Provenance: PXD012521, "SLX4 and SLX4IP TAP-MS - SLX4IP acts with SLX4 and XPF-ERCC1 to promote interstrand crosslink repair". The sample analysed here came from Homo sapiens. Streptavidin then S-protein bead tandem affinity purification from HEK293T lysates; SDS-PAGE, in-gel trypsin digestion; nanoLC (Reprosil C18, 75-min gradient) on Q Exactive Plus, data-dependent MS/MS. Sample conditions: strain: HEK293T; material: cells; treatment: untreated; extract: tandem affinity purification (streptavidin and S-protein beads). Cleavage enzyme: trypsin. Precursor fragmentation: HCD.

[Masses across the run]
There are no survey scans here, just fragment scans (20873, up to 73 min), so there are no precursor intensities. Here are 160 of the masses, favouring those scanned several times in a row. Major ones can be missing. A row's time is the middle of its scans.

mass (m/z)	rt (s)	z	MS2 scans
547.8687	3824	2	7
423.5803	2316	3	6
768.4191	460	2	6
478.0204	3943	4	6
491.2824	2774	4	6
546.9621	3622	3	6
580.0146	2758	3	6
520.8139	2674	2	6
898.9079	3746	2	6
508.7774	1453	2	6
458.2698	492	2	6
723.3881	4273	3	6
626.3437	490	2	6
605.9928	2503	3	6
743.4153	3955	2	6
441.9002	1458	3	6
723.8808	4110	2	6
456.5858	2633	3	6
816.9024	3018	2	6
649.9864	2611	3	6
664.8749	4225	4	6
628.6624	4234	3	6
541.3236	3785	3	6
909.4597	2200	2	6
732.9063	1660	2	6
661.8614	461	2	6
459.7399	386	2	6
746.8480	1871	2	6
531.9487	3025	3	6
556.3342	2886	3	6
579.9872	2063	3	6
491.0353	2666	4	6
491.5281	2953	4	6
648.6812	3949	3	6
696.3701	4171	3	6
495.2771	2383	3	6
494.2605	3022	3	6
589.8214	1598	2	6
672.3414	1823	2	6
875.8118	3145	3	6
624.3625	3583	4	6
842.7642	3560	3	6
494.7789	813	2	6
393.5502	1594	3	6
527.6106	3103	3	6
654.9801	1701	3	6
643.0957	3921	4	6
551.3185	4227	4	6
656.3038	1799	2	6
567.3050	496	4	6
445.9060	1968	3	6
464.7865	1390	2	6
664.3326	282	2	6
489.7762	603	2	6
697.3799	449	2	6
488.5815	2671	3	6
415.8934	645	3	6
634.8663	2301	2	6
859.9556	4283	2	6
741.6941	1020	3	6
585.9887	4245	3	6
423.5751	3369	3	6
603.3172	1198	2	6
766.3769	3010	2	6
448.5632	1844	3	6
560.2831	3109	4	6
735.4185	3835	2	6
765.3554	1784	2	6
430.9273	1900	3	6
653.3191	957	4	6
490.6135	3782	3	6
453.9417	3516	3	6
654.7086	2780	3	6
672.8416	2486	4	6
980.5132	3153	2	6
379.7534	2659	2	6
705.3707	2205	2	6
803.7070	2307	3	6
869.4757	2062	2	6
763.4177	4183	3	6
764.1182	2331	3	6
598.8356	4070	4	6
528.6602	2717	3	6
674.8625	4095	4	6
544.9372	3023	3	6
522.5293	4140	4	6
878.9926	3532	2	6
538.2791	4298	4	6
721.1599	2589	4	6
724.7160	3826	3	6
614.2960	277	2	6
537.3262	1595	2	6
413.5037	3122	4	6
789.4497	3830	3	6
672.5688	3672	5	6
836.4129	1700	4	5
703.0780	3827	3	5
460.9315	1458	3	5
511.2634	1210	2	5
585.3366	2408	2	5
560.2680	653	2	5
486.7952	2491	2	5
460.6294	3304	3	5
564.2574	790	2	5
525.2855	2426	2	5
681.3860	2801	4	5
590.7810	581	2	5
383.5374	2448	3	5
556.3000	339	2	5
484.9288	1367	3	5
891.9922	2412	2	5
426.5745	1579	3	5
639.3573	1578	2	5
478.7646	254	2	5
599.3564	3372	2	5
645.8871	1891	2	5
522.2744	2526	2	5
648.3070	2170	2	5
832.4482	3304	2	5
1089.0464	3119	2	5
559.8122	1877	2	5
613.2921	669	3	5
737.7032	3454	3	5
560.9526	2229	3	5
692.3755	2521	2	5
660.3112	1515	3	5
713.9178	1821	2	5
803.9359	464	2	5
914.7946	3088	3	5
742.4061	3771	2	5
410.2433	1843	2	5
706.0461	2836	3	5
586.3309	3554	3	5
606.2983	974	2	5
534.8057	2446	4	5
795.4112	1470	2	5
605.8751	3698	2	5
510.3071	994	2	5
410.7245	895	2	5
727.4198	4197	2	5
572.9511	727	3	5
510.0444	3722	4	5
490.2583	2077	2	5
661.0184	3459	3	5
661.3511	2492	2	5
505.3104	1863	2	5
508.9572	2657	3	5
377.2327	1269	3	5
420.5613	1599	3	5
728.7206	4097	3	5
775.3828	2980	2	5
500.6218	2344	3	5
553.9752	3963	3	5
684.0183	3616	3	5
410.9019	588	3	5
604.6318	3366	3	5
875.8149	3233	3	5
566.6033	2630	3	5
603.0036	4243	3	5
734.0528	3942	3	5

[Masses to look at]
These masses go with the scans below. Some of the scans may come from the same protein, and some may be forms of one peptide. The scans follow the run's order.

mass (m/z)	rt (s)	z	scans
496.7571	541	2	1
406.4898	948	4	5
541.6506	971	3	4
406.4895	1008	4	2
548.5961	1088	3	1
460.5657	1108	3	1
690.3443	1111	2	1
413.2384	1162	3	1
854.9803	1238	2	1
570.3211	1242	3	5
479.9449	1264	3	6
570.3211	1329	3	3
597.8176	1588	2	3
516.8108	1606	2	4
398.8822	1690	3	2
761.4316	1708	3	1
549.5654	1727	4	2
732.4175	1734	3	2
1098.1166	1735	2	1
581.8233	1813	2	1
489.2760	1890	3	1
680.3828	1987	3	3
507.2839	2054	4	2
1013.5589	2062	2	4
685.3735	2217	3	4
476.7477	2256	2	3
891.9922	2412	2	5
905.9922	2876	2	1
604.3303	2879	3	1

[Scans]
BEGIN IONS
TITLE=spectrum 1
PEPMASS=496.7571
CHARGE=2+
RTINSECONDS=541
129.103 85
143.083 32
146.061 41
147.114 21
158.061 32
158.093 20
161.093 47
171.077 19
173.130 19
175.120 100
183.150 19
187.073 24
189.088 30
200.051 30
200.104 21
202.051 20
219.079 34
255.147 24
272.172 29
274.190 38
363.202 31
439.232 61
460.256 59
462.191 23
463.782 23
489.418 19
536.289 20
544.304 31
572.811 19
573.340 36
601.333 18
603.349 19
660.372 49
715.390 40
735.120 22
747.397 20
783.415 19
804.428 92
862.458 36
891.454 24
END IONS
Explained peaks: y1 +R at 175.120 | y2 +P at 272.172 | y4 +ST at 460.256 | y5 +L at 573.340 | y6 +S at 660.372 | y7 +S at 747.397 | y8 +G at 804.428 | y9 +S at 891.454 | b2 +TS at 189.088 | y1-NH3 at 158.093 | y2-NH3 at 255.147 | b2-H2O at 171.077 | a2 at 161.093
Call: TSGSSLSTPR
Reliability: secure, 99%
Not ruled out: n/a
Protein: Structure-specific endonuclease subunit SLX4 (SLX4, Q8IY92)

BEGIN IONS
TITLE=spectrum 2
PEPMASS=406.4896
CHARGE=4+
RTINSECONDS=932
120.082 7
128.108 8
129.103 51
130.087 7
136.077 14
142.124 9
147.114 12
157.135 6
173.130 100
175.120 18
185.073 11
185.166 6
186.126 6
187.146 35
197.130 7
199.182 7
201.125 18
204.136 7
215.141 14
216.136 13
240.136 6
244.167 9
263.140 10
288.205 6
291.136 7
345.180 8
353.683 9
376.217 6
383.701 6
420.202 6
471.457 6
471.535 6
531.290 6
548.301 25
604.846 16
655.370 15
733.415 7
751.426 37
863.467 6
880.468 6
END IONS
Explained peaks: y1 +K at 147.114 | y2 +G at 204.136 | y7 at 751.426 | y7++ at 376.217 | y8 +E at 880.468 | y10++ +SK at 548.301 | y11++ +L at 604.846 | y12++ +T at 655.370 | b2 +SI at 201.125 | y1-H2O at 129.103 | y1-NH3 at 130.087 | y2-H2O at 186.126 | a2 at 173.130 | internal LT-CO at 187.146 | internal LT-H2O at 197.130 | internal LT at 215.141 | internal SK at 216.136 | internal SKE at 345.180 | internal PGHQ at 420.202
Call: SILTLSKEPGHQKGK
Reliability: secure, 99%
Not ruled out: n/a
Protein: Structure-specific endonuclease subunit SLX4 (SLX4, Q8IY92)

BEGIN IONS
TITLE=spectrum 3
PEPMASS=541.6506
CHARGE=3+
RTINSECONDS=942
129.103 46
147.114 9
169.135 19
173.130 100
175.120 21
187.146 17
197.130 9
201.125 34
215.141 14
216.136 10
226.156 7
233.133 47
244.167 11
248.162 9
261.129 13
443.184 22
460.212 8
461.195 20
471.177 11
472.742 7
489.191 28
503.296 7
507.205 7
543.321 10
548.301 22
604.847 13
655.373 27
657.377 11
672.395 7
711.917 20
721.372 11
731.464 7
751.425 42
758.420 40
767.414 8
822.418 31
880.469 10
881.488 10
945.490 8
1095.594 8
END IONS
Same neutral mass as scan 2, at another charge and at about the same time. The peaks in common include that scan's b2, y1, y7, y8, y10++, y11++ and y12++.
Explained peaks: y1 +K at 147.114 | y7 at 751.425 | y8 +E at 880.469 | y10 +SK at 1095.594 | y10++ at 548.301 | y11++ +L at 604.847 | y12++ +T at 655.373 | y13++ +L at 711.917 | b2 +SI at 201.125 | y1-H2O at 129.103 | a2 at 173.130
Call: SILTLSKEPGHQKGK
Reliability: secure, 99%
Not ruled out: n/a
Protein: Structure-specific endonuclease subunit SLX4 (SLX4, Q8IY92)

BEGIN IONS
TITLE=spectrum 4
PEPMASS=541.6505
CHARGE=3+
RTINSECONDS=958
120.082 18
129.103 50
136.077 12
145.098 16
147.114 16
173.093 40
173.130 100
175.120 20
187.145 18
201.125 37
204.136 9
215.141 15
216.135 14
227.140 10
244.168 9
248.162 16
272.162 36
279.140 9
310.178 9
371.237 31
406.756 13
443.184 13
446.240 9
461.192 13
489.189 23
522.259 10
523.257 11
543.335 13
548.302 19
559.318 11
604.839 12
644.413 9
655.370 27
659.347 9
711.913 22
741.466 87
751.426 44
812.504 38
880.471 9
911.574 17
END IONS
The same precursor as scan 3 and at about the same time. The peaks in common include that scan's b2, y1, y7, y8, y10++, y11++, y12++ and y13++.
Explained peaks: y1 +K at 147.114 | y2 +G at 204.136 | y7 at 751.426 | y8 +E at 880.471 | y10++ +SK at 548.302 | y11++ +L at 604.839 | y12++ +T at 655.370 | y13++ +L at 711.913 | b2 +SI at 201.125 | y1-H2O at 129.103 | a2 at 173.130
Call: SILTLSKEPGHQKGK
Reliability: secure, 99%
Not ruled out: n/a
Protein: Structure-specific endonuclease subunit SLX4 (SLX4, Q8IY92)

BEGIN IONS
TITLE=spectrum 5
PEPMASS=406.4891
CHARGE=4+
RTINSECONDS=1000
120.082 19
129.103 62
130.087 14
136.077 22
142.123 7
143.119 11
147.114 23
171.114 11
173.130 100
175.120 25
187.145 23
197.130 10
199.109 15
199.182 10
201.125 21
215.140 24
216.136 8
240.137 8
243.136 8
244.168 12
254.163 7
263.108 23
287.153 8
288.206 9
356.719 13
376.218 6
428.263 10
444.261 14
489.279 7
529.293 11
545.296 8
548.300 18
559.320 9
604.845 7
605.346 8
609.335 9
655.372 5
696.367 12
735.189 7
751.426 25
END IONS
Same precursor as scan 2. Recurring here: scan 2's b2, y1, y7, y7++, y10++, y11++ and y12++.
Explained peaks: y1 +K at 147.114 | y7 at 751.426 | y7++ at 376.218 | y10++ +SKE at 548.300 | y11++ +L at 604.845 | y12++ +T at 655.372 | b2 +SI at 201.125 | y1-H2O at 129.103 | y1-NH3 at 130.087 | a2 at 173.130 | y11++ 13C at 605.346
Call: SILTLSKEPGHQKGK
Reliability: probable, 90%
Not ruled out: n/a
Protein: Structure-specific endonuclease subunit SLX4 (SLX4, Q8IY92)

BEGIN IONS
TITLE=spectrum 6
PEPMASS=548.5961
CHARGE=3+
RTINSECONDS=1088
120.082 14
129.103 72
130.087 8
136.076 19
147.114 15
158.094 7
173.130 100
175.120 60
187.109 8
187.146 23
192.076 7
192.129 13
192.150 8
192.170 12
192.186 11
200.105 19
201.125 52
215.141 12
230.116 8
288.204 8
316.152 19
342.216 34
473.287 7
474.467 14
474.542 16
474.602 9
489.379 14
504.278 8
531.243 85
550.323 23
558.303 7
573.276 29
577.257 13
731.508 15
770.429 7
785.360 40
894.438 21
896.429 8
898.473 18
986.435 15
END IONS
Explained peaks: y1 +R at 175.120 | y5 at 573.276 | y7 +PD at 785.360 | y9 +SN at 986.435 | b2 +SI at 201.125 | b3 +D at 316.152 | y1-NH3 at 158.094 | a2 at 173.130
Call: SIDLTQSNPDHSSSR
Reliability: probable, 85%
Not ruled out: n/a
Protein: Structure-specific endonuclease subunit SLX4 (SLX4, Q8IY92)

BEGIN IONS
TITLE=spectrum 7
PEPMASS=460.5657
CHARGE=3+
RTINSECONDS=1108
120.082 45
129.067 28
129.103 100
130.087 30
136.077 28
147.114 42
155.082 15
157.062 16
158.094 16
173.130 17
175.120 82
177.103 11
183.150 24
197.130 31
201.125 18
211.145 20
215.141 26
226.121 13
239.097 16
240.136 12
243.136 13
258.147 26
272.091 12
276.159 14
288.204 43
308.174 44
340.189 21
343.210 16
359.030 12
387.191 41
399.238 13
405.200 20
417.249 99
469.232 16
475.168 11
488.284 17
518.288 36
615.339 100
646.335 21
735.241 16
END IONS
Explained peaks: y1 +K at 147.114 | y2 +E at 276.159 | y3 +E at 405.200 | y4 +L at 518.288 | y5 +P at 615.339 | y5++ at 308.174 | y1-H2O at 129.103 | y1-NH3 at 130.087 | y2-H2O at 258.147 | y3-H2O at 387.191 | internal PLE at 340.189 | internal PLEE at 469.232
Call: M[Oxidation]KSISSDPLEEK
Reliability: probable, 90%
Not ruled out: n/a
Protein: Structure-specific endonuclease subunit SLX4 (SLX4, Q8IY92)

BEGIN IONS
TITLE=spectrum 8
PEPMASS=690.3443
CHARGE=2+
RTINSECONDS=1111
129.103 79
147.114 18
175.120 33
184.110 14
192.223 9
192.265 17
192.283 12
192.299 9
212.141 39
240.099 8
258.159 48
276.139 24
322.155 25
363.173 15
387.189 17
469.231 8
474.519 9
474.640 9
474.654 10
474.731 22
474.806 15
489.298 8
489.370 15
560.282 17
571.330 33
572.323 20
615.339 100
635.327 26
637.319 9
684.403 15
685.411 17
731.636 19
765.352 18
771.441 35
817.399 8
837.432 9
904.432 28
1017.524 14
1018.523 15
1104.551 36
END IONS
Explained peaks: y1 +K at 147.114 | y5 at 615.339 | y7 +SD at 817.399 | y8 +S at 904.432 | y9 +I at 1017.524 | y10 +S at 1104.551 | b2 +M[Oxidation]K at 276.139 | b3 +S at 363.173 | b7 at 765.352 | y1-H2O at 129.103 | y3-H2O at 387.189 | b2-CH4SO at 212.141 | internal PLEE at 469.231 | y9 13C at 1018.523
Call: M[Oxidation]KSISSDPLEEK
Reliability: secure, 99%
Not ruled out: n/a
Protein: Structure-specific endonuclease subunit SLX4 (SLX4, Q8IY92)

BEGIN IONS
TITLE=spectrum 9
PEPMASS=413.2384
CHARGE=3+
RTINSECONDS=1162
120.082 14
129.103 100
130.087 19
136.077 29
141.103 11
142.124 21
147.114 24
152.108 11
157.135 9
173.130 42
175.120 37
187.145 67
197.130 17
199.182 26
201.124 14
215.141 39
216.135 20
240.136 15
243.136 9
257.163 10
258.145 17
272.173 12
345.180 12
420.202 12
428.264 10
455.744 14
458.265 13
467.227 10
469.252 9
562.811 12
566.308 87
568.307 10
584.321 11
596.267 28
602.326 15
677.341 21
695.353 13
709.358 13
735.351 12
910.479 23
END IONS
Explained peaks: y1 +K at 147.114 | y4 +GHQ at 469.252 | y5 +P at 566.308 | y6 +E at 695.353 | y8 +SK at 910.479 | y8++ at 455.744 | y10++ +TL at 562.811 | b2 +LT at 215.141 | y1-H2O at 129.103 | y1-NH3 at 130.087 | y2-H2O at 257.163 | y2-NH3 at 258.145 | y6-H2O at 677.341 | b2-H2O at 197.130 | a2 at 187.145 | internal LS-CO at 173.130 | internal LS at 201.124 | internal SK at 216.135 | internal SKE at 345.180 | internal PGHQ at 420.202 | internal LSKE at 458.265
Call: LTLSKEPGHQK
Reliability: secure, 99%
Not ruled out: n/a
Protein: Structure-specific endonuclease subunit SLX4 (SLX4, Q8IY92)

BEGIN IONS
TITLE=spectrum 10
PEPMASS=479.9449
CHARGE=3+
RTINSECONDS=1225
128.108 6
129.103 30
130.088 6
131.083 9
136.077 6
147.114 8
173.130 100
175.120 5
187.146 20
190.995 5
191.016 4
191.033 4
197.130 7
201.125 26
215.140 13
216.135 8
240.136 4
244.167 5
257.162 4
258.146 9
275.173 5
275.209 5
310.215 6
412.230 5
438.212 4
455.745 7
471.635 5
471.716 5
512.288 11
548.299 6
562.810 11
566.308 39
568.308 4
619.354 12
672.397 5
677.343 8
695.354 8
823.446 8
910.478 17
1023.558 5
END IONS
Against scan 5, the neutral mass is about 185.11 Da lighter. Shared peaks include scan 5's b2 and y1. Moved by the same mass, divided by the ion's charge: that scan's y7 to 566.308 (y5 here), y10++ to 455.745 (y8++ here), y11++ to 512.288 (y9++ here), y12++ to 562.810 (y10++ here).
Explained peaks: y1 +K at 147.114 | y2 +Q at 275.173 | y3 +H at 412.230 | y5 +PG at 566.308 | y6 +E at 695.354 | y7 +K at 823.446 | y8 +S at 910.478 | y8++ at 455.745 | y9 +L at 1023.558 | y9++ at 512.288 | y10++ +T at 562.810 | y11++ +L at 619.354 | b2 +SI at 201.125 | y1-H2O at 129.103 | y1-NH3 at 130.088 | y2-H2O at 257.162 | y2-NH3 at 258.146 | y6-H2O at 677.343 | a2 at 173.130 | internal LT-CO at 187.146 | internal LT-H2O at 197.130 | internal LT at 215.140 | internal SK at 216.135
Call: SILTLSKEPGHQK
Reliability: secure, 99%
Not ruled out: n/a
Protein: Structure-specific endonuclease subunit SLX4 (SLX4, Q8IY92)

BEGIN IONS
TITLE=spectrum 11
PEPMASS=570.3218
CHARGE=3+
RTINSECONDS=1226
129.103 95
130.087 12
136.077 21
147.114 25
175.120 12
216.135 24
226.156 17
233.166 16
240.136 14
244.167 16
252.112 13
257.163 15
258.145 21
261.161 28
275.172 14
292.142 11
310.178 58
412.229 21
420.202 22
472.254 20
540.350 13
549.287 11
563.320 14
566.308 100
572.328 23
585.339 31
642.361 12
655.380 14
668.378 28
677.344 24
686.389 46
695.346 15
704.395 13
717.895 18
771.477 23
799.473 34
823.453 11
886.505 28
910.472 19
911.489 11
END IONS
Against scan 10, this peptide measures about 271.13 Da heavier. Shared peaks include scan 10's y1, y2, y3, y5, y6, y7 and y8. Moved by the same mass: that scan's b2 to 472.254 (b4 here).
Explained peaks: y1 +K at 147.114 | y2 +Q at 275.172 | y3 +H at 412.229 | y5 +PG at 566.308 | y6 +E at 695.346 | y7 +K at 823.453 | y8 +S at 910.472 | b4 at 472.254 | b5 +L at 585.339 | b6 +T at 686.389 | b7 +L at 799.473 | b8 +S at 886.505 | b10++ +KE at 572.328 | b13++ +PGH at 717.895 | y1-H2O at 129.103 | y1-NH3 at 130.087 | y2-H2O at 257.163 | y2-NH3 at 258.145 | y5-NH3 at 549.287 | y6-H2O at 677.344 | b6-H2O at 668.378 | b10-H2O++ at 563.320 | a7 at 771.477 | internal SK at 216.135 | internal PGH at 292.142 | internal PGHQ at 420.202
Call: DRSILTLSKEPGHQK
Reliability: secure, 99%
Not ruled out: n/a
Protein: Structure-specific endonuclease subunit SLX4 (SLX4, Q8IY92)

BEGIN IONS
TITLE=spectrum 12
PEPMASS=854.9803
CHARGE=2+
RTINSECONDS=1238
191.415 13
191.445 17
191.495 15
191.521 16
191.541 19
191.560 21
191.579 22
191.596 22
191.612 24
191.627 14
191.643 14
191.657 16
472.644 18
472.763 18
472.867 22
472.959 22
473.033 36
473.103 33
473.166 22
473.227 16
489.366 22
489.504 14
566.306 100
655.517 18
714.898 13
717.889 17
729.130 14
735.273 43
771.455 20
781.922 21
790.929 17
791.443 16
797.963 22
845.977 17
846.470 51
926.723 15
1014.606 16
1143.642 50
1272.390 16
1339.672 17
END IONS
Explained peaks: y5 at 566.306 | b9 at 1014.606 | b10 +E at 1143.642 | b13++ +PGH at 717.889 | b14++ +Q at 781.922 | parent-H2O++ at 845.977 | parent-NH3++ at 846.470
Call: DRSILTLSKEPGHQK
Reliability: probable, 90%
Not ruled out: n/a
Protein: Structure-specific endonuclease subunit SLX4 (SLX4, Q8IY92)

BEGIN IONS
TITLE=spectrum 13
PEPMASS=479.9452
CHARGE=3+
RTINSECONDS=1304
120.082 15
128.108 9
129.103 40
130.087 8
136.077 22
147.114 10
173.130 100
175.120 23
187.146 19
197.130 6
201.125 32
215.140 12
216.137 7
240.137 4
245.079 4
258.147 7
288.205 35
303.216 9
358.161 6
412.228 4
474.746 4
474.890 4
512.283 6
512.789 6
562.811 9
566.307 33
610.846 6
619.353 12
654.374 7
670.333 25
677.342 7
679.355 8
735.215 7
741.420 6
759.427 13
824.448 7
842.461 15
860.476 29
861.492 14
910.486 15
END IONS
Same precursor as scan 10. Shared peaks include that scan's b2, y1, y5, y8, y9++, y10++ and y11++.
Explained peaks: y1 +K at 147.114 | y5 at 566.307 | y8 +SKE at 910.486 | y9++ +L at 512.283 | y10++ +T at 562.811 | y11++ +L at 619.353 | b2 +SI at 201.125 | y1-H2O at 129.103 | y1-NH3 at 130.087 | y2-NH3 at 258.147 | y6-H2O at 677.342 | y11-NH3++ at 610.846 | a2 at 173.130 | internal LT-CO at 187.146 | internal LT-H2O at 197.130 | internal LT at 215.140 | internal SK at 216.137 | y9++ 13C at 512.789
Call: SILTLSKEPGHQK
Reliability: secure, 99%
Not ruled out: n/a
Protein: Structure-specific endonuclease subunit SLX4 (SLX4, Q8IY92)

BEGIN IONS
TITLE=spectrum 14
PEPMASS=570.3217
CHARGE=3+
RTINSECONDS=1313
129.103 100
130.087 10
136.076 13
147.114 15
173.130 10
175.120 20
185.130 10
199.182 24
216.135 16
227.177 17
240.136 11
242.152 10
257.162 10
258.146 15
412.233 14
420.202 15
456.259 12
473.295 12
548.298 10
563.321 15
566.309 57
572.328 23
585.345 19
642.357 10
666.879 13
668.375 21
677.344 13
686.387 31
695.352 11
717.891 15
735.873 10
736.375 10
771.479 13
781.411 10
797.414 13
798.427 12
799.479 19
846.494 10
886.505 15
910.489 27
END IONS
Same precursor as scan 11. The peaks in common include that scan's b8, b10++, b13++, y1, y3, y5, y6 and y8.
Explained peaks: y1 +K at 147.114 | y3 +HQ at 412.233 | y5 +PG at 566.309 | y6 +E at 695.352 | y8 +SK at 910.489 | b5 at 585.345 | b6 +T at 686.387 | b7 +L at 799.479 | b8 +S at 886.505 | b10++ +KE at 572.328 | b13++ +PGH at 717.891 | y1-H2O at 129.103 | y1-NH3 at 130.087 | y2-H2O at 257.162 | y2-NH3 at 258.146 | y6-H2O at 677.344 | b6-H2O at 668.375 | b10-H2O++ at 563.321 | a7 at 771.479 | internal IL-CO at 199.182 | internal SK at 216.135 | internal IL at 227.177 | internal PGHQ at 420.202
Call: DRSILTLSKEPGHQK
Reliability: secure, 99%
Not ruled out: n/a
Protein: Structure-specific endonuclease subunit SLX4 (SLX4, Q8IY92)

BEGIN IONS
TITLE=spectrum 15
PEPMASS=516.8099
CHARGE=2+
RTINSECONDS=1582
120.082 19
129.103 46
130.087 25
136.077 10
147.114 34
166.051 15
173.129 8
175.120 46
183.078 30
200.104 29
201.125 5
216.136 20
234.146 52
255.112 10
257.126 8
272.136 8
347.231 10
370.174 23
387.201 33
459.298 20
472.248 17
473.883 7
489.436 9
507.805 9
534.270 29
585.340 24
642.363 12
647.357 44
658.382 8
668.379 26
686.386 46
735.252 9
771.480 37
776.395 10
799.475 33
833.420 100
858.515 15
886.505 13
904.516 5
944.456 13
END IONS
Against scan 14, the neutral mass is about 676.34 Da lighter. Recurring here: scan 14's b5, b6, b7, b8 and y1. Moved by the same mass: that scan's y8 to 234.146 (y2 here).
Explained peaks: y1 +K at 147.114 | y2 +S at 234.146 | y3 +L at 347.231 | y8++ at 459.298 | b2 +DR at 272.136 | b5 +SIL at 585.340 | b6 +T at 686.386 | b7 +L at 799.475 | b8 +S at 886.505 | y1-H2O at 129.103 | y1-NH3 at 130.087 | y2-H2O at 216.136 | b2-NH3 at 255.112 | b6-H2O at 668.379 | a7 at 771.480 | a8 at 858.515 | parent-H2O++ at 507.805
Call: DRSILTLSK
Reliability: secure, 99%
Not ruled out: n/a
Protein: Structure-specific endonuclease subunit SLX4 (SLX4, Q8IY92)
Probably mixed in: AQGELFPDR [z=2] - y1 at 175.120 | b2 at 200.104 | b3 at 257.126 | y3 at 387.201 | y4 at 534.270 | y5 at 647.357 | y6 at 776.395 | y7 at 833.420

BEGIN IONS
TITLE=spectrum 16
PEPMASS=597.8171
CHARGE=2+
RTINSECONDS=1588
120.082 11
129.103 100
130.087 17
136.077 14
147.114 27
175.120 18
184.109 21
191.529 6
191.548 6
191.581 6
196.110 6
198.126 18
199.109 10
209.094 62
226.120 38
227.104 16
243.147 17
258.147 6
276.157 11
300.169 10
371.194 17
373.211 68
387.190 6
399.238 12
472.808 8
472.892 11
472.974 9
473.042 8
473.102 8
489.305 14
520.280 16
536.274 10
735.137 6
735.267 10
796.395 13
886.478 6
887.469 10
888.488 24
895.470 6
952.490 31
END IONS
Explained peaks: y1 +K at 147.114 | y2 +E at 276.157 | y3 +P at 373.211 | y4 +F at 520.280 | y6 +LM[Dioxidation] at 796.395 | y7 +V at 895.470 | y8 +G at 952.490 | b2 +NK at 243.147 | b3 +G at 300.169 | b4 +V at 399.238 | y1-H2O at 129.103 | y1-NH3 at 130.087 | y2-H2O at 258.147 | b2-NH3 at 226.120 | F immonium at 120.082
Call: NKGVLM[Dioxidation]FPEK
Reliability: probable, 90%
Not ruled out: n/a
Protein: Structure-specific endonuclease subunit SLX4 (SLX4, Q8IY92)

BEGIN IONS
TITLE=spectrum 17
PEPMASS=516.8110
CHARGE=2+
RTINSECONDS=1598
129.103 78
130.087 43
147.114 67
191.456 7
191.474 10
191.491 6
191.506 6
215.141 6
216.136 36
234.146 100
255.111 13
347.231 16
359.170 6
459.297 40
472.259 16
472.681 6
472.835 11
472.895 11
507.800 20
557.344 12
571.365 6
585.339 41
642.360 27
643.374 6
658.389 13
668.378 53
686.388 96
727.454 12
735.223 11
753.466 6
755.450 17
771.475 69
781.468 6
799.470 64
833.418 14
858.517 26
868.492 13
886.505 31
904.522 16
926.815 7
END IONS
The same precursor as scan 15 and at about the same time. Shared peaks include scan 15's b5, b6, b7, b8, y1, y2, y3 and y8++.
Explained peaks: y1 +K at 147.114 | y2 +S at 234.146 | y3 +L at 347.231 | y8++ at 459.297 | b3 +DRS at 359.170 | b4 +I at 472.259 | b5 +L at 585.339 | b6 +T at 686.388 | b7 +L at 799.470 | b8 +S at 886.505 | y1-H2O at 129.103 | y1-NH3 at 130.087 | y2-H2O at 216.136 | b2-NH3 at 255.111 | b6-H2O at 668.378 | b7-H2O at 781.468 | b8-H2O at 868.492 | a5 at 557.344 | a6 at 658.389 | a7 at 771.475 | parent-H2O++ at 507.800 | internal LT at 215.141
Call: DRSILTLSK
Reliability: secure, 99%
Not ruled out: n/a
Protein: Structure-specific endonuclease subunit SLX4 (SLX4, Q8IY92)

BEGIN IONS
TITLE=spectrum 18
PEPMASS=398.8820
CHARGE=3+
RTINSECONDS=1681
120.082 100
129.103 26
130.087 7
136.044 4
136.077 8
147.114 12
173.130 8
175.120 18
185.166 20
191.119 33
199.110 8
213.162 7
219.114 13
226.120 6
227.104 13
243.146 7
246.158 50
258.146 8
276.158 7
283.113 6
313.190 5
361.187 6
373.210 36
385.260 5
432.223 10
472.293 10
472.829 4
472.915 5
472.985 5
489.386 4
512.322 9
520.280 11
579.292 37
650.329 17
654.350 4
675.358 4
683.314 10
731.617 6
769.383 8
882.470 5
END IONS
The same neutral mass as scan 16, in a different charge state, but 2 min later. Shared peaks include scan 16's b2, y1, y2, y3 and y4.
Explained peaks: y1 +K at 147.114 | y2 +E at 276.158 | y3 +P at 373.210 | y4 +F at 520.280 | y5 +M[Dioxidation] at 683.314 | b2 +NK at 243.146 | b5 +GVL at 512.322 | b6 +M[Dioxidation] at 675.358 | y1-H2O at 129.103 | y1-NH3 at 130.087 | y2-H2O at 258.146 | b2-NH3 at 226.120 | b4-H2O++ at 191.119 | internal VL-CO at 185.166 | internal PE-CO at 199.110 | internal VL at 213.162 | internal PE at 227.104 | F immonium at 120.082
Call: NKGVLM[Dioxidation]FPEK
Reliability: probable, 90%
Not ruled out: n/a
Protein: Structure-specific endonuclease subunit SLX4 (SLX4, Q8IY92)

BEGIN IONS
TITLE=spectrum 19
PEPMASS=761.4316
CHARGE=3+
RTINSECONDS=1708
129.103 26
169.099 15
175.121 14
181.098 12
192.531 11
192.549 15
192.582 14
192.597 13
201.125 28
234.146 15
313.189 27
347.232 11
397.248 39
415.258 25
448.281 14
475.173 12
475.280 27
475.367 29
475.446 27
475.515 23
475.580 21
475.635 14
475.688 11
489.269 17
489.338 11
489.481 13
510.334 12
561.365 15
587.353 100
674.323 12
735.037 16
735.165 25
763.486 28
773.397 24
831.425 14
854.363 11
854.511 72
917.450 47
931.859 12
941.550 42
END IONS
Explained peaks: y5 at 587.353 | y8 +PAV at 854.511 | y9 +S at 941.550 | b7 at 674.323 | b8 +V at 773.397 | b10 +GS at 917.450 | y1-H2O at 129.103 | internal PSK at 313.189 | internal TLLS at 415.258
Call: SRGGTSQVGSPTLLSPAVPSKQK
Reliability: probable, 90%
Not ruled out: n/a
Protein: Structure-specific endonuclease subunit SLX4 (SLX4, Q8IY92)

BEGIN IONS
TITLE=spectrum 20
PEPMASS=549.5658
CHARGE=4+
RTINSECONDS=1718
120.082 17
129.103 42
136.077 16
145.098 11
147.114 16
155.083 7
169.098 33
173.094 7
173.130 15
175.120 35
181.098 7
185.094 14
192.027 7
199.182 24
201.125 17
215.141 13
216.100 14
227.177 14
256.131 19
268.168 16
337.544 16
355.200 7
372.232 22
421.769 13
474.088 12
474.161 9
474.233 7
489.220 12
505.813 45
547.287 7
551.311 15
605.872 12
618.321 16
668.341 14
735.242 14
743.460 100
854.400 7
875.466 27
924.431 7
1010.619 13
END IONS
Explained peaks: y1 +R at 175.120 | y6 at 743.460 | y6++ at 372.232 | y7++ +V at 421.769 | y9 +PA at 1010.619 | y9++ at 505.813 | y9+++ at 337.544 | y11++ +LS at 605.872 | b3 +GGT at 216.100 | b10-H2O at 854.400 | internal SPA at 256.131 | internal PAV at 268.168 | internal SPAV at 355.200
Call: GGTSQVGSPTLLSPAVPSKQKR
Reliability: probable, 90%
Not ruled out: n/a
Protein: Structure-specific endonuclease subunit SLX4 (SLX4, Q8IY92)

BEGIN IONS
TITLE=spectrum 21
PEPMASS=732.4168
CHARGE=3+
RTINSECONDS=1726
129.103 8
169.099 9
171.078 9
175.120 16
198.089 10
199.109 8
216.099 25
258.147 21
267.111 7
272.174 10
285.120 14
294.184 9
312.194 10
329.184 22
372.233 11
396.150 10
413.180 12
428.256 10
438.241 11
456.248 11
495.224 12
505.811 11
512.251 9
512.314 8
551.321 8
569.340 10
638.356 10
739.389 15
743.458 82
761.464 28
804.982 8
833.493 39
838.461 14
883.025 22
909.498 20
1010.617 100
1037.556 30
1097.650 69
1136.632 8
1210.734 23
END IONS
Same neutral mass as scan 20, in a different charge state and at about the same time. Recurring here: scan 20's b3, y1, y6, y6++, y9 and y9++.
Explained peaks: y1 +R at 175.120 | y6 at 743.458 | y6++ at 372.233 | y9 +PAV at 1010.617 | y9++ at 505.811 | y10 +S at 1097.650 | y11 +L at 1210.734 | y14++ +PTL at 761.464 | y15++ +S at 804.982 | y16++ +G at 833.493 | y17++ +V at 883.025 | b3 +GGT at 216.099 | b3-H2O at 198.089 | b4-H2O at 285.120 | b5-H2O at 413.180 | b6-H2O at 512.251 | internal PA at 169.099 | internal PT at 199.109 | internal PTL-H2O at 294.184 | internal PTL at 312.194 | internal PTLLS at 512.314 | internal PSKQK at 569.340
Call: GGTSQVGSPTLLSPAVPSKQKR
Reliability: probable, 90%
Not ruled out: n/a
Protein: Structure-specific endonuclease subunit SLX4 (SLX4, Q8IY92)
Probably mixed in: SGLAVQAVTQHTPR [z=2] - b3 at 258.147 | y2 at 272.174 | b4 at 329.184 | b5 at 428.256 | y6 at 739.389 | y7 at 838.461 | y8 at 909.498 | y9 at 1037.556 | y10 at 1136.632

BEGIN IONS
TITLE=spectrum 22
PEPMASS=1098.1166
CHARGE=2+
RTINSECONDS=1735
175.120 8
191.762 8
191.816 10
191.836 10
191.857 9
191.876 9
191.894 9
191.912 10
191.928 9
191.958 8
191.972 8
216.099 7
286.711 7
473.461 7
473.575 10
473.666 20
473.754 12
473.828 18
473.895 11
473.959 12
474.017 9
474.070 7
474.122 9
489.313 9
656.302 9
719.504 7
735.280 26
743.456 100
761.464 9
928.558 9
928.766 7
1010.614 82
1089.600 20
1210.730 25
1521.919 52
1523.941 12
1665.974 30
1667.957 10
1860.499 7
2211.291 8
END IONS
The same neutral mass as scan 21, in a different charge state and at about the same time. Recurring here: that scan's b3, y1, y6, y9, y11 and y14++.
Explained peaks: y1 +R at 175.120 | y6 at 743.456 | y9 +PAV at 1010.614 | y11 +LS at 1210.730 | y14 +PTL at 1521.919 | y14++ at 761.464 | y16 +GS at 1665.974 | b3 +GGT at 216.099 | b8-H2O at 656.302 | parent-NH3++ at 1089.600
Call: GGTSQVGSPTLLSPAVPSKQKR
Reliability: probable, 90%
Not ruled out: n/a
Protein: Structure-specific endonuclease subunit SLX4 (SLX4, Q8IY92)

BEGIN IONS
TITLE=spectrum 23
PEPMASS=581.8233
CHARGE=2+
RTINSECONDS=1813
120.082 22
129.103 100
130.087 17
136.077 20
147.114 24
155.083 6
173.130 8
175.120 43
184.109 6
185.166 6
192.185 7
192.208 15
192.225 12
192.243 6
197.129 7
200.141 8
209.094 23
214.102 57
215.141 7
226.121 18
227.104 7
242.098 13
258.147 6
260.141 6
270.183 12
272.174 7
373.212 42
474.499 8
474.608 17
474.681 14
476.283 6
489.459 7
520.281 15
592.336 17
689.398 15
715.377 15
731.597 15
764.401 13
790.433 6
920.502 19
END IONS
Relative to scan 16, this peptide measures about 31.99 Da lighter. Recurring here: that scan's y1, y3 and y4. Moved by the same mass: scan 16's y6 to 764.401, y8 to 920.502.
Explained peaks: y1 +K at 147.114 | y3 +PE at 373.212 | y4 +F at 520.281 | y6 +LM at 764.401 | y8 +GV at 920.502 | b7 at 790.433 | y1-H2O at 129.103 | y1-NH3 at 130.087 | y2-H2O at 258.147 | b2-NH3 at 226.121 | a3 at 272.174 | internal GVL at 270.183 | F immonium at 120.082
Call: NKGVLMFPEK
Reliability: secure, 99%
Not ruled out: n/a
Protein: Structure-specific endonuclease subunit SLX4 (SLX4, Q8IY92)

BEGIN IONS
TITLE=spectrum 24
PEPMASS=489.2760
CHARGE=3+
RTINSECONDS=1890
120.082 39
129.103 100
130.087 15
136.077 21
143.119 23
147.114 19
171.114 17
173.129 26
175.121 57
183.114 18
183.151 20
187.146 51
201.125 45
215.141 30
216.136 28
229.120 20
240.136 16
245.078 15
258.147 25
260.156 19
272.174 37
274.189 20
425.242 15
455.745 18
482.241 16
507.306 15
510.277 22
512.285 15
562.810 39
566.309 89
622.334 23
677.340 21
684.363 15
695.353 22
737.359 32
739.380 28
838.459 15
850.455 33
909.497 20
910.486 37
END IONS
Explained peaks: y1 +K at 147.114 | y5 at 566.309 | y6 +E at 695.353 | y8 +SK at 910.486 | y8++ at 455.745 | y9++ +L at 512.285 | y10++ +T at 562.810 | b2 +[Formyl]-SI at 229.120 | y1-H2O at 129.103 | y1-NH3 at 130.087 | y2-NH3 at 258.147 | y6-H2O at 677.340 | b4-H2O at 425.242 | a2 at 201.125
Call: [Formyl]-SILTLSKEPGHQK
Reliability: outside chance, 30%
Not ruled out: S[Formyl]ILTLSKEPGHQK [outside chance, 30%]
Protein: Structure-specific endonuclease subunit SLX4 (SLX4, Q8IY92), if the peptide is right

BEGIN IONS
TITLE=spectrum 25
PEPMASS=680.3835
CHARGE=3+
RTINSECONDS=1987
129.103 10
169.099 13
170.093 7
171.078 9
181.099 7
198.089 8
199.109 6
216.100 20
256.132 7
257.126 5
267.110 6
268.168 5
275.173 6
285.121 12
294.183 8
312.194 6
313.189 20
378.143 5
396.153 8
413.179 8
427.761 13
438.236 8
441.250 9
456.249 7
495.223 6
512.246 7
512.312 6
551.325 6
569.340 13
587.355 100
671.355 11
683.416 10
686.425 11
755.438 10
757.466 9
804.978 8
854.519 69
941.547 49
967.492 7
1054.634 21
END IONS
Relative to scan 22, this peptide measures about 156.09 Da lighter. Shared peaks include that scan's b3. Moved by the same mass, divided by the ion's charge: scan 22's y6 to 587.355 (y5 here), y9 to 854.519 (y8 here), y11 to 1054.634 (y10 here), y14++ to 683.416 (y13++ here).
Explained peaks: y2 +QK at 275.173 | y5 +PSK at 587.355 | y5++ at 294.183 | y6 +V at 686.425 | y7 +A at 757.466 | y8 +P at 854.519 | y8++ at 427.761 | y9 +S at 941.547 | y10 +L at 1054.634 | y13++ +PTL at 683.416 | y15++ +GS at 755.438 | y16++ +V at 804.978 | b3 +GGT at 216.100 | y1-H2O at 129.103 | y5-H2O at 569.340 | b3-H2O at 198.089 | b4-H2O at 285.121 | b5-H2O at 413.179 | b6-H2O at 512.246 | b11-H2O at 967.492 | internal PA at 169.099 | internal PT-H2O at 181.099 | internal PT at 199.109 | internal SPA at 256.132 | internal PAV at 268.168 | internal PTL at 312.194 | internal PSK at 313.189 | internal PSKQ at 441.250 | internal PTLLS at 512.312
Call: GGTSQVGSPTLLSPAVPSKQK
Reliability: secure, 99%
Not ruled out: n/a
Protein: Structure-specific endonuclease subunit SLX4 (SLX4, Q8IY92)

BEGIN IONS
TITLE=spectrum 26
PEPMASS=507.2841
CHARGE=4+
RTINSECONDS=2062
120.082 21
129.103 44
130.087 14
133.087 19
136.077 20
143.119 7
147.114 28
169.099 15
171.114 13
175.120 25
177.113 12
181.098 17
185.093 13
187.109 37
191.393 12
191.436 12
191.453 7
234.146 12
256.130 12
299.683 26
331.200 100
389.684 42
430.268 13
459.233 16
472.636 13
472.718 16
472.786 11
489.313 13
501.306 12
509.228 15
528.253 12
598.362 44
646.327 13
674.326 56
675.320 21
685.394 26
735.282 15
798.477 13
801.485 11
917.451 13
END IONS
Against scan 19, the neutral mass is about 256.17 Da lighter. Shared peaks include scan 19's b7 and b10. Moved by the same mass: that scan's y9 to 685.394 (y7 here).
Explained peaks: y1 +K at 147.114 | y2 +S at 234.146 | y3 +P at 331.200 | y4 +V at 430.268 | y5 +A at 501.306 | y6 +P at 598.362 | y6++ at 299.683 | y7 +S at 685.394 | y8 +L at 798.477 | b5 at 459.233 | b7 +SQ at 674.326 | b10 +VGS at 917.451 | y1-H2O at 129.103 | y1-NH3 at 130.087 | b6-H2O at 528.253 | a7 at 646.327 | internal AV-CO at 143.119 | internal PA at 169.099 | internal AV at 171.114 | internal SP at 185.093 | internal SPA at 256.130
Call: SRGGTSQVGSPTLLSPAVPSK
Reliability: secure, 99%
Not ruled out: n/a
Protein: Structure-specific endonuclease subunit SLX4 (SLX4, Q8IY92)

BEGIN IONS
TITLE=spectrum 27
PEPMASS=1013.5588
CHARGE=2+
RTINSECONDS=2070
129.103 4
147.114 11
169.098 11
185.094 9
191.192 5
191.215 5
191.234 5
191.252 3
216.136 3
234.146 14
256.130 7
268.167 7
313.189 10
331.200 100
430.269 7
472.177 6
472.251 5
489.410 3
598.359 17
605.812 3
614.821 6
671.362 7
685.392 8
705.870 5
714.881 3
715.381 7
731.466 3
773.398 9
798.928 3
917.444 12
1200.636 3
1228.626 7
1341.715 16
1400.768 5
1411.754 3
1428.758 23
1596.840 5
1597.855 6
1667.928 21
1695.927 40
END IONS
The same neutral mass as scan 26, at another charge and at about the same time. Recurring here: that scan's b10, y1, y2, y3, y4, y6 and y7.
Explained peaks: y1 +K at 147.114 | y2 +S at 234.146 | y3 +P at 331.200 | y4 +V at 430.269 | y6 +PA at 598.359 | y7 +S at 685.392 | b8 at 773.398 | b10 +GS at 917.444 | b13 +PTL at 1228.626 | b13++ at 614.821 | b14 +L at 1341.715 | b14++ at 671.362 | b15 +S at 1428.758 | b15++ at 714.881 | b17 +PA at 1596.840 | b17++ at 798.928 | b18 +V at 1695.927 | y1-H2O at 129.103 | y2-H2O at 216.136 | y3-H2O at 313.189 | b13-H2O++ at 605.812 | b15-H2O++ at 705.870 | a13 at 1200.636 | a18 at 1667.928 | internal PA at 169.098 | internal SP at 185.094 | internal SPA at 256.130 | internal PAV at 268.167 | b17 13C at 1597.855
Call: SRGGTSQVGSPTLLSPAVPSK
Reliability: probable, 90%
Not ruled out: n/a
Protein: Structure-specific endonuclease subunit SLX4 (SLX4, Q8IY92)

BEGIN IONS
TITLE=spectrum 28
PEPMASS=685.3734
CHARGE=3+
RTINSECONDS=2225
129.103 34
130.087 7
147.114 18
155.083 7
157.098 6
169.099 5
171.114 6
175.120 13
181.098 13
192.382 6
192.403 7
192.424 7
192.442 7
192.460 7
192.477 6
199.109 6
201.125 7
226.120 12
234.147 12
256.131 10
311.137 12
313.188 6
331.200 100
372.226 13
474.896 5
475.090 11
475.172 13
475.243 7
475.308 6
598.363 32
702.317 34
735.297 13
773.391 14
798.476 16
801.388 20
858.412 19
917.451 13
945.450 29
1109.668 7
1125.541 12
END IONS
Explained peaks: y1 +K at 147.114 | y2 +S at 234.147 | y3 +P at 331.200 | y6 +PAV at 598.363 | y8 +LS at 798.476 | y11 +PTL at 1109.668 | b7 at 702.317 | b8 +V at 801.388 | b9 +G at 858.412 | b10 +S at 945.450 | y1-H2O at 129.103 | y1-NH3 at 130.087 | y3-H2O at 313.188 | y3-H2O++ at 157.098 | b12-H2O at 1125.541 | a8 at 773.391 | a10 at 917.451 | internal PA at 169.099 | internal AV at 171.114 | internal PT-H2O at 181.098 | internal PT at 199.109 | internal LS at 201.125 | internal SPA at 256.131
Call: [Formyl]-SRGGTSQVGSPTLLSPAVPSK
Reliability: outside chance, 20%
Not ruled out: SRGGTS[Formyl]QVGSPTLLSPAVPSK [outside chance, 5%]; S[Formyl]RGGTSQVGSPTLLSPAVPSK [outside chance, 5%]
Protein: Structure-specific endonuclease subunit SLX4 (SLX4, Q8IY92), if the peptide is right

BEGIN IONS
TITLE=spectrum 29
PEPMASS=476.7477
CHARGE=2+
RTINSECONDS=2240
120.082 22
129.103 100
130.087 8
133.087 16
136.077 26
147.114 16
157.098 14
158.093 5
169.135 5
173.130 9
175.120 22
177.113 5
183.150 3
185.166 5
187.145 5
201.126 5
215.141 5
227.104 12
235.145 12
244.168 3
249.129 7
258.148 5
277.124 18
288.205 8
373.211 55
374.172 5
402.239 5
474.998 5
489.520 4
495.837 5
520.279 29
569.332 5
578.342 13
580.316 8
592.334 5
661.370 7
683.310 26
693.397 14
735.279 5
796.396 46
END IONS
Relative to scan 16, this peptide measures about 242.14 Da lighter. Shared peaks include that scan's y1, y3, y4 and y6. Moved by the same mass: that scan's b4 to 157.098 (b2 here).
Explained peaks: y1 +K at 147.114 | y3 +PE at 373.211 | y4 +F at 520.279 | y5 +M[Dioxidation] at 683.310 | y6 +L at 796.396 | b2 +GV at 157.098 | y1-NH3 at 130.087 | y2-H2O at 258.148 | a2 at 129.103 | internal PE at 227.104 | internal LM[Dioxidation]-CO at 249.129 | internal LM[Dioxidation] at 277.124 | internal FPE at 374.172 | F immonium at 120.082
Call: GVLM[Dioxidation]FPEK
Reliability: probable, 90%
Not ruled out: n/a
Protein: Structure-specific endonuclease subunit SLX4 (SLX4, Q8IY92)

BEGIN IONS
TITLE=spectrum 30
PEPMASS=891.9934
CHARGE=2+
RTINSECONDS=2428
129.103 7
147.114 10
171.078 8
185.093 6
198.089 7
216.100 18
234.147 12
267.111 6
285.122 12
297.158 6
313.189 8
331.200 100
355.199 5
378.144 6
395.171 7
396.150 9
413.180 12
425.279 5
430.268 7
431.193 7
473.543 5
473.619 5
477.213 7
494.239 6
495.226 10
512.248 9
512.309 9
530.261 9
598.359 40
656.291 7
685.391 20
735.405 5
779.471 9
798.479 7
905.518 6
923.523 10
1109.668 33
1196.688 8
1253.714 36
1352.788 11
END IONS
Against scan 27, the neutral mass is about 243.13 Da lighter. The peaks in common include that scan's y1, y2, y3, y4, y6 and y7. Moved by the same mass: that scan's b8 to 530.261 (b6 here).
Explained peaks: y1 +K at 147.114 | y2 +S at 234.147 | y3 +P at 331.200 | y4 +V at 430.268 | y6 +PA at 598.359 | y7 +S at 685.391 | y8 +L at 798.479 | y11 +PTL at 1109.668 | y12 +S at 1196.688 | y13 +G at 1253.714 | y14 +V at 1352.788 | b3 +GGT at 216.100 | b5 +SQ at 431.193 | b6 +V at 530.261 | y1-H2O at 129.103 | y3-H2O at 313.189 | b3-H2O at 198.089 | b4-H2O at 285.122 | b5-H2O at 413.180 | b6-H2O at 512.248 | internal SP at 185.093 | internal SPAV at 355.199 | internal PTLL at 425.279 | internal PTLLS at 512.309
Call: GGTSQVGSPTLLSPAVPSK
Reliability: secure, 99%
Not ruled out: n/a
Protein: Structure-specific endonuclease subunit SLX4 (SLX4, Q8IY92)

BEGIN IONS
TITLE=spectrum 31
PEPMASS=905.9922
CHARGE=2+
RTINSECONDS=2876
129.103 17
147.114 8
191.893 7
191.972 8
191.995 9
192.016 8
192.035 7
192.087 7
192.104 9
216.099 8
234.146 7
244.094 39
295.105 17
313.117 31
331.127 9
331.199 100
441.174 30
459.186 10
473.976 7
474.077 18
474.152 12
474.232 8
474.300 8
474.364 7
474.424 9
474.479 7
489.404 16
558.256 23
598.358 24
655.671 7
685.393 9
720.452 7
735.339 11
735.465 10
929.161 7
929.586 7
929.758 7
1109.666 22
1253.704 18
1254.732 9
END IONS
Relative to scan 30, this peptide measures about 28.00 Da heavier. The peaks in common include that scan's y1, y2, y3, y6, y7 and y11. Shifted by that mass: scan 30's b3 to 244.094, b5 to 459.186, b6 to 558.256.
Explained peaks: y1 +K at 147.114 | y2 +S at 234.146 | y3 +P at 331.199 | y6 +PAV at 598.358 | y7 +S at 685.393 | y11 at 1109.666 | b3 +[Formyl]-GGT at 244.094 | b4 +S at 331.127 | b5 +Q at 459.186 | b6 +V at 558.256 | y1-H2O at 129.103 | b4-H2O at 313.117 | b5-H2O at 441.174 | a3 at 216.099
Call: [Formyl]-GGTSQVGSPTLLSPAVPSK
Reliability: favoured, 80%
Not ruled out: GGTS[Formyl]QVGSPTLLSPAVPSK [outside chance, 10%]
Protein: Structure-specific endonuclease subunit SLX4 (SLX4, Q8IY92)

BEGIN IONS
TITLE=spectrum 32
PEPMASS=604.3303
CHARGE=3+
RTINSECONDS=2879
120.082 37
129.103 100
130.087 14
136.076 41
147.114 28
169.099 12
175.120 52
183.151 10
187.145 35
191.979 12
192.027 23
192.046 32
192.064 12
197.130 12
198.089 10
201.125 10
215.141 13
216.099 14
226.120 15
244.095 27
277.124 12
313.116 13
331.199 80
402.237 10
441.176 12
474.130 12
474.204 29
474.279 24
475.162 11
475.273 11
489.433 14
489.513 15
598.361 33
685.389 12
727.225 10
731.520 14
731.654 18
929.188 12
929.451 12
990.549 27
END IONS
Explained peaks: y1 +K at 147.114 | y3 +PS at 331.199 | y6 +PAV at 598.361 | y7 +S at 685.389 | b3 +GGT at 216.099 | y1-H2O at 129.103 | y1-NH3 at 130.087 | b3-H2O at 198.089 | b4-H2O at 313.116 | b5-H2O at 441.176
Call: GGTS[Formyl]QVGSPTLLSPAVPSK
Reliability: outside chance, 25%
Not ruled out: [Formyl]-GGTSQVGSPTLLSPAVPSK [outside chance, 10%]
Protein: Structure-specific endonuclease subunit SLX4 (SLX4, Q8IY92), if the peptide is right

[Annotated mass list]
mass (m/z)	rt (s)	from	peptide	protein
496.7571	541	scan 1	TSGSSLSTPR	SLX4
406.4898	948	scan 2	SILTLSKEPGHQKGK	SLX4
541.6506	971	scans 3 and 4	SILTLSKEPGHQKGK	SLX4
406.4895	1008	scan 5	SILTLSKEPGHQKGK	SLX4
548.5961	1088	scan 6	SIDLTQSNPDHSSSR	SLX4
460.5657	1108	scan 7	M[Oxidation]KSISSDPLEEK	SLX4
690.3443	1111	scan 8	M[Oxidation]KSISSDPLEEK	SLX4
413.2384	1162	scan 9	LTLSKEPGHQK	SLX4
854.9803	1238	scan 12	DRSILTLSKEPGHQK	SLX4
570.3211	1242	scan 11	DRSILTLSKEPGHQK	SLX4
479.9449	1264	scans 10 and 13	SILTLSKEPGHQK	SLX4
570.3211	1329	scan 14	DRSILTLSKEPGHQK	SLX4
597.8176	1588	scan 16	NKGVLM[Dioxidation]FPEK	SLX4
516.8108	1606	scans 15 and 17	DRSILTLSK	SLX4
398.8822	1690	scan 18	NKGVLM[Dioxidation]FPEK	SLX4
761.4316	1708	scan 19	SRGGTSQVGSPTLLSPAVPSKQK	SLX4
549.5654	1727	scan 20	GGTSQVGSPTLLSPAVPSKQKR	SLX4
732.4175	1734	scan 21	GGTSQVGSPTLLSPAVPSKQKR	SLX4
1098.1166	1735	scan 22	GGTSQVGSPTLLSPAVPSKQKR	SLX4
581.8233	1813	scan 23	NKGVLMFPEK	SLX4
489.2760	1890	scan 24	[Formyl]-SILTLSKEPGHQK (only a guess)	SLX4, if the peptide is right
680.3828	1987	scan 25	GGTSQVGSPTLLSPAVPSKQK	SLX4
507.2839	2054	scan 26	SRGGTSQVGSPTLLSPAVPSK	SLX4
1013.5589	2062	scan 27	SRGGTSQVGSPTLLSPAVPSK	SLX4
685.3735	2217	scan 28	[Formyl]-SRGGTSQVGSPTLLSPAVPSK (only a guess)	SLX4, if the peptide is right
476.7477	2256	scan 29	GVLM[Dioxidation]FPEK	SLX4
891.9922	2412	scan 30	GGTSQVGSPTLLSPAVPSK	SLX4
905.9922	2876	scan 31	[Formyl]-GGTSQVGSPTLLSPAVPSK (site uncertain)	SLX4
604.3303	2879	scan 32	GGTS[Formyl]QVGSPTLLSPAVPSK (only a guess)	SLX4, if the peptide is right

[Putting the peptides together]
- Scans 1, 2, 3, 4, 5, 6, 7, 8, 9, 10, 11, 12, 13, 14, 15, 16, 17, 18, 19, 20, 21, 22, 23, 25, 26, 27, 29, 30 and 31: 15 peptides of Structure-specific endonuclease subunit SLX4 (SLX4, Q8IY92). These scans cover residues 1051-1101, 1111-1120, 1123-1137 and 1168-1179 of its 1834 residues. Scans 24, 28 and 32 may belong here too.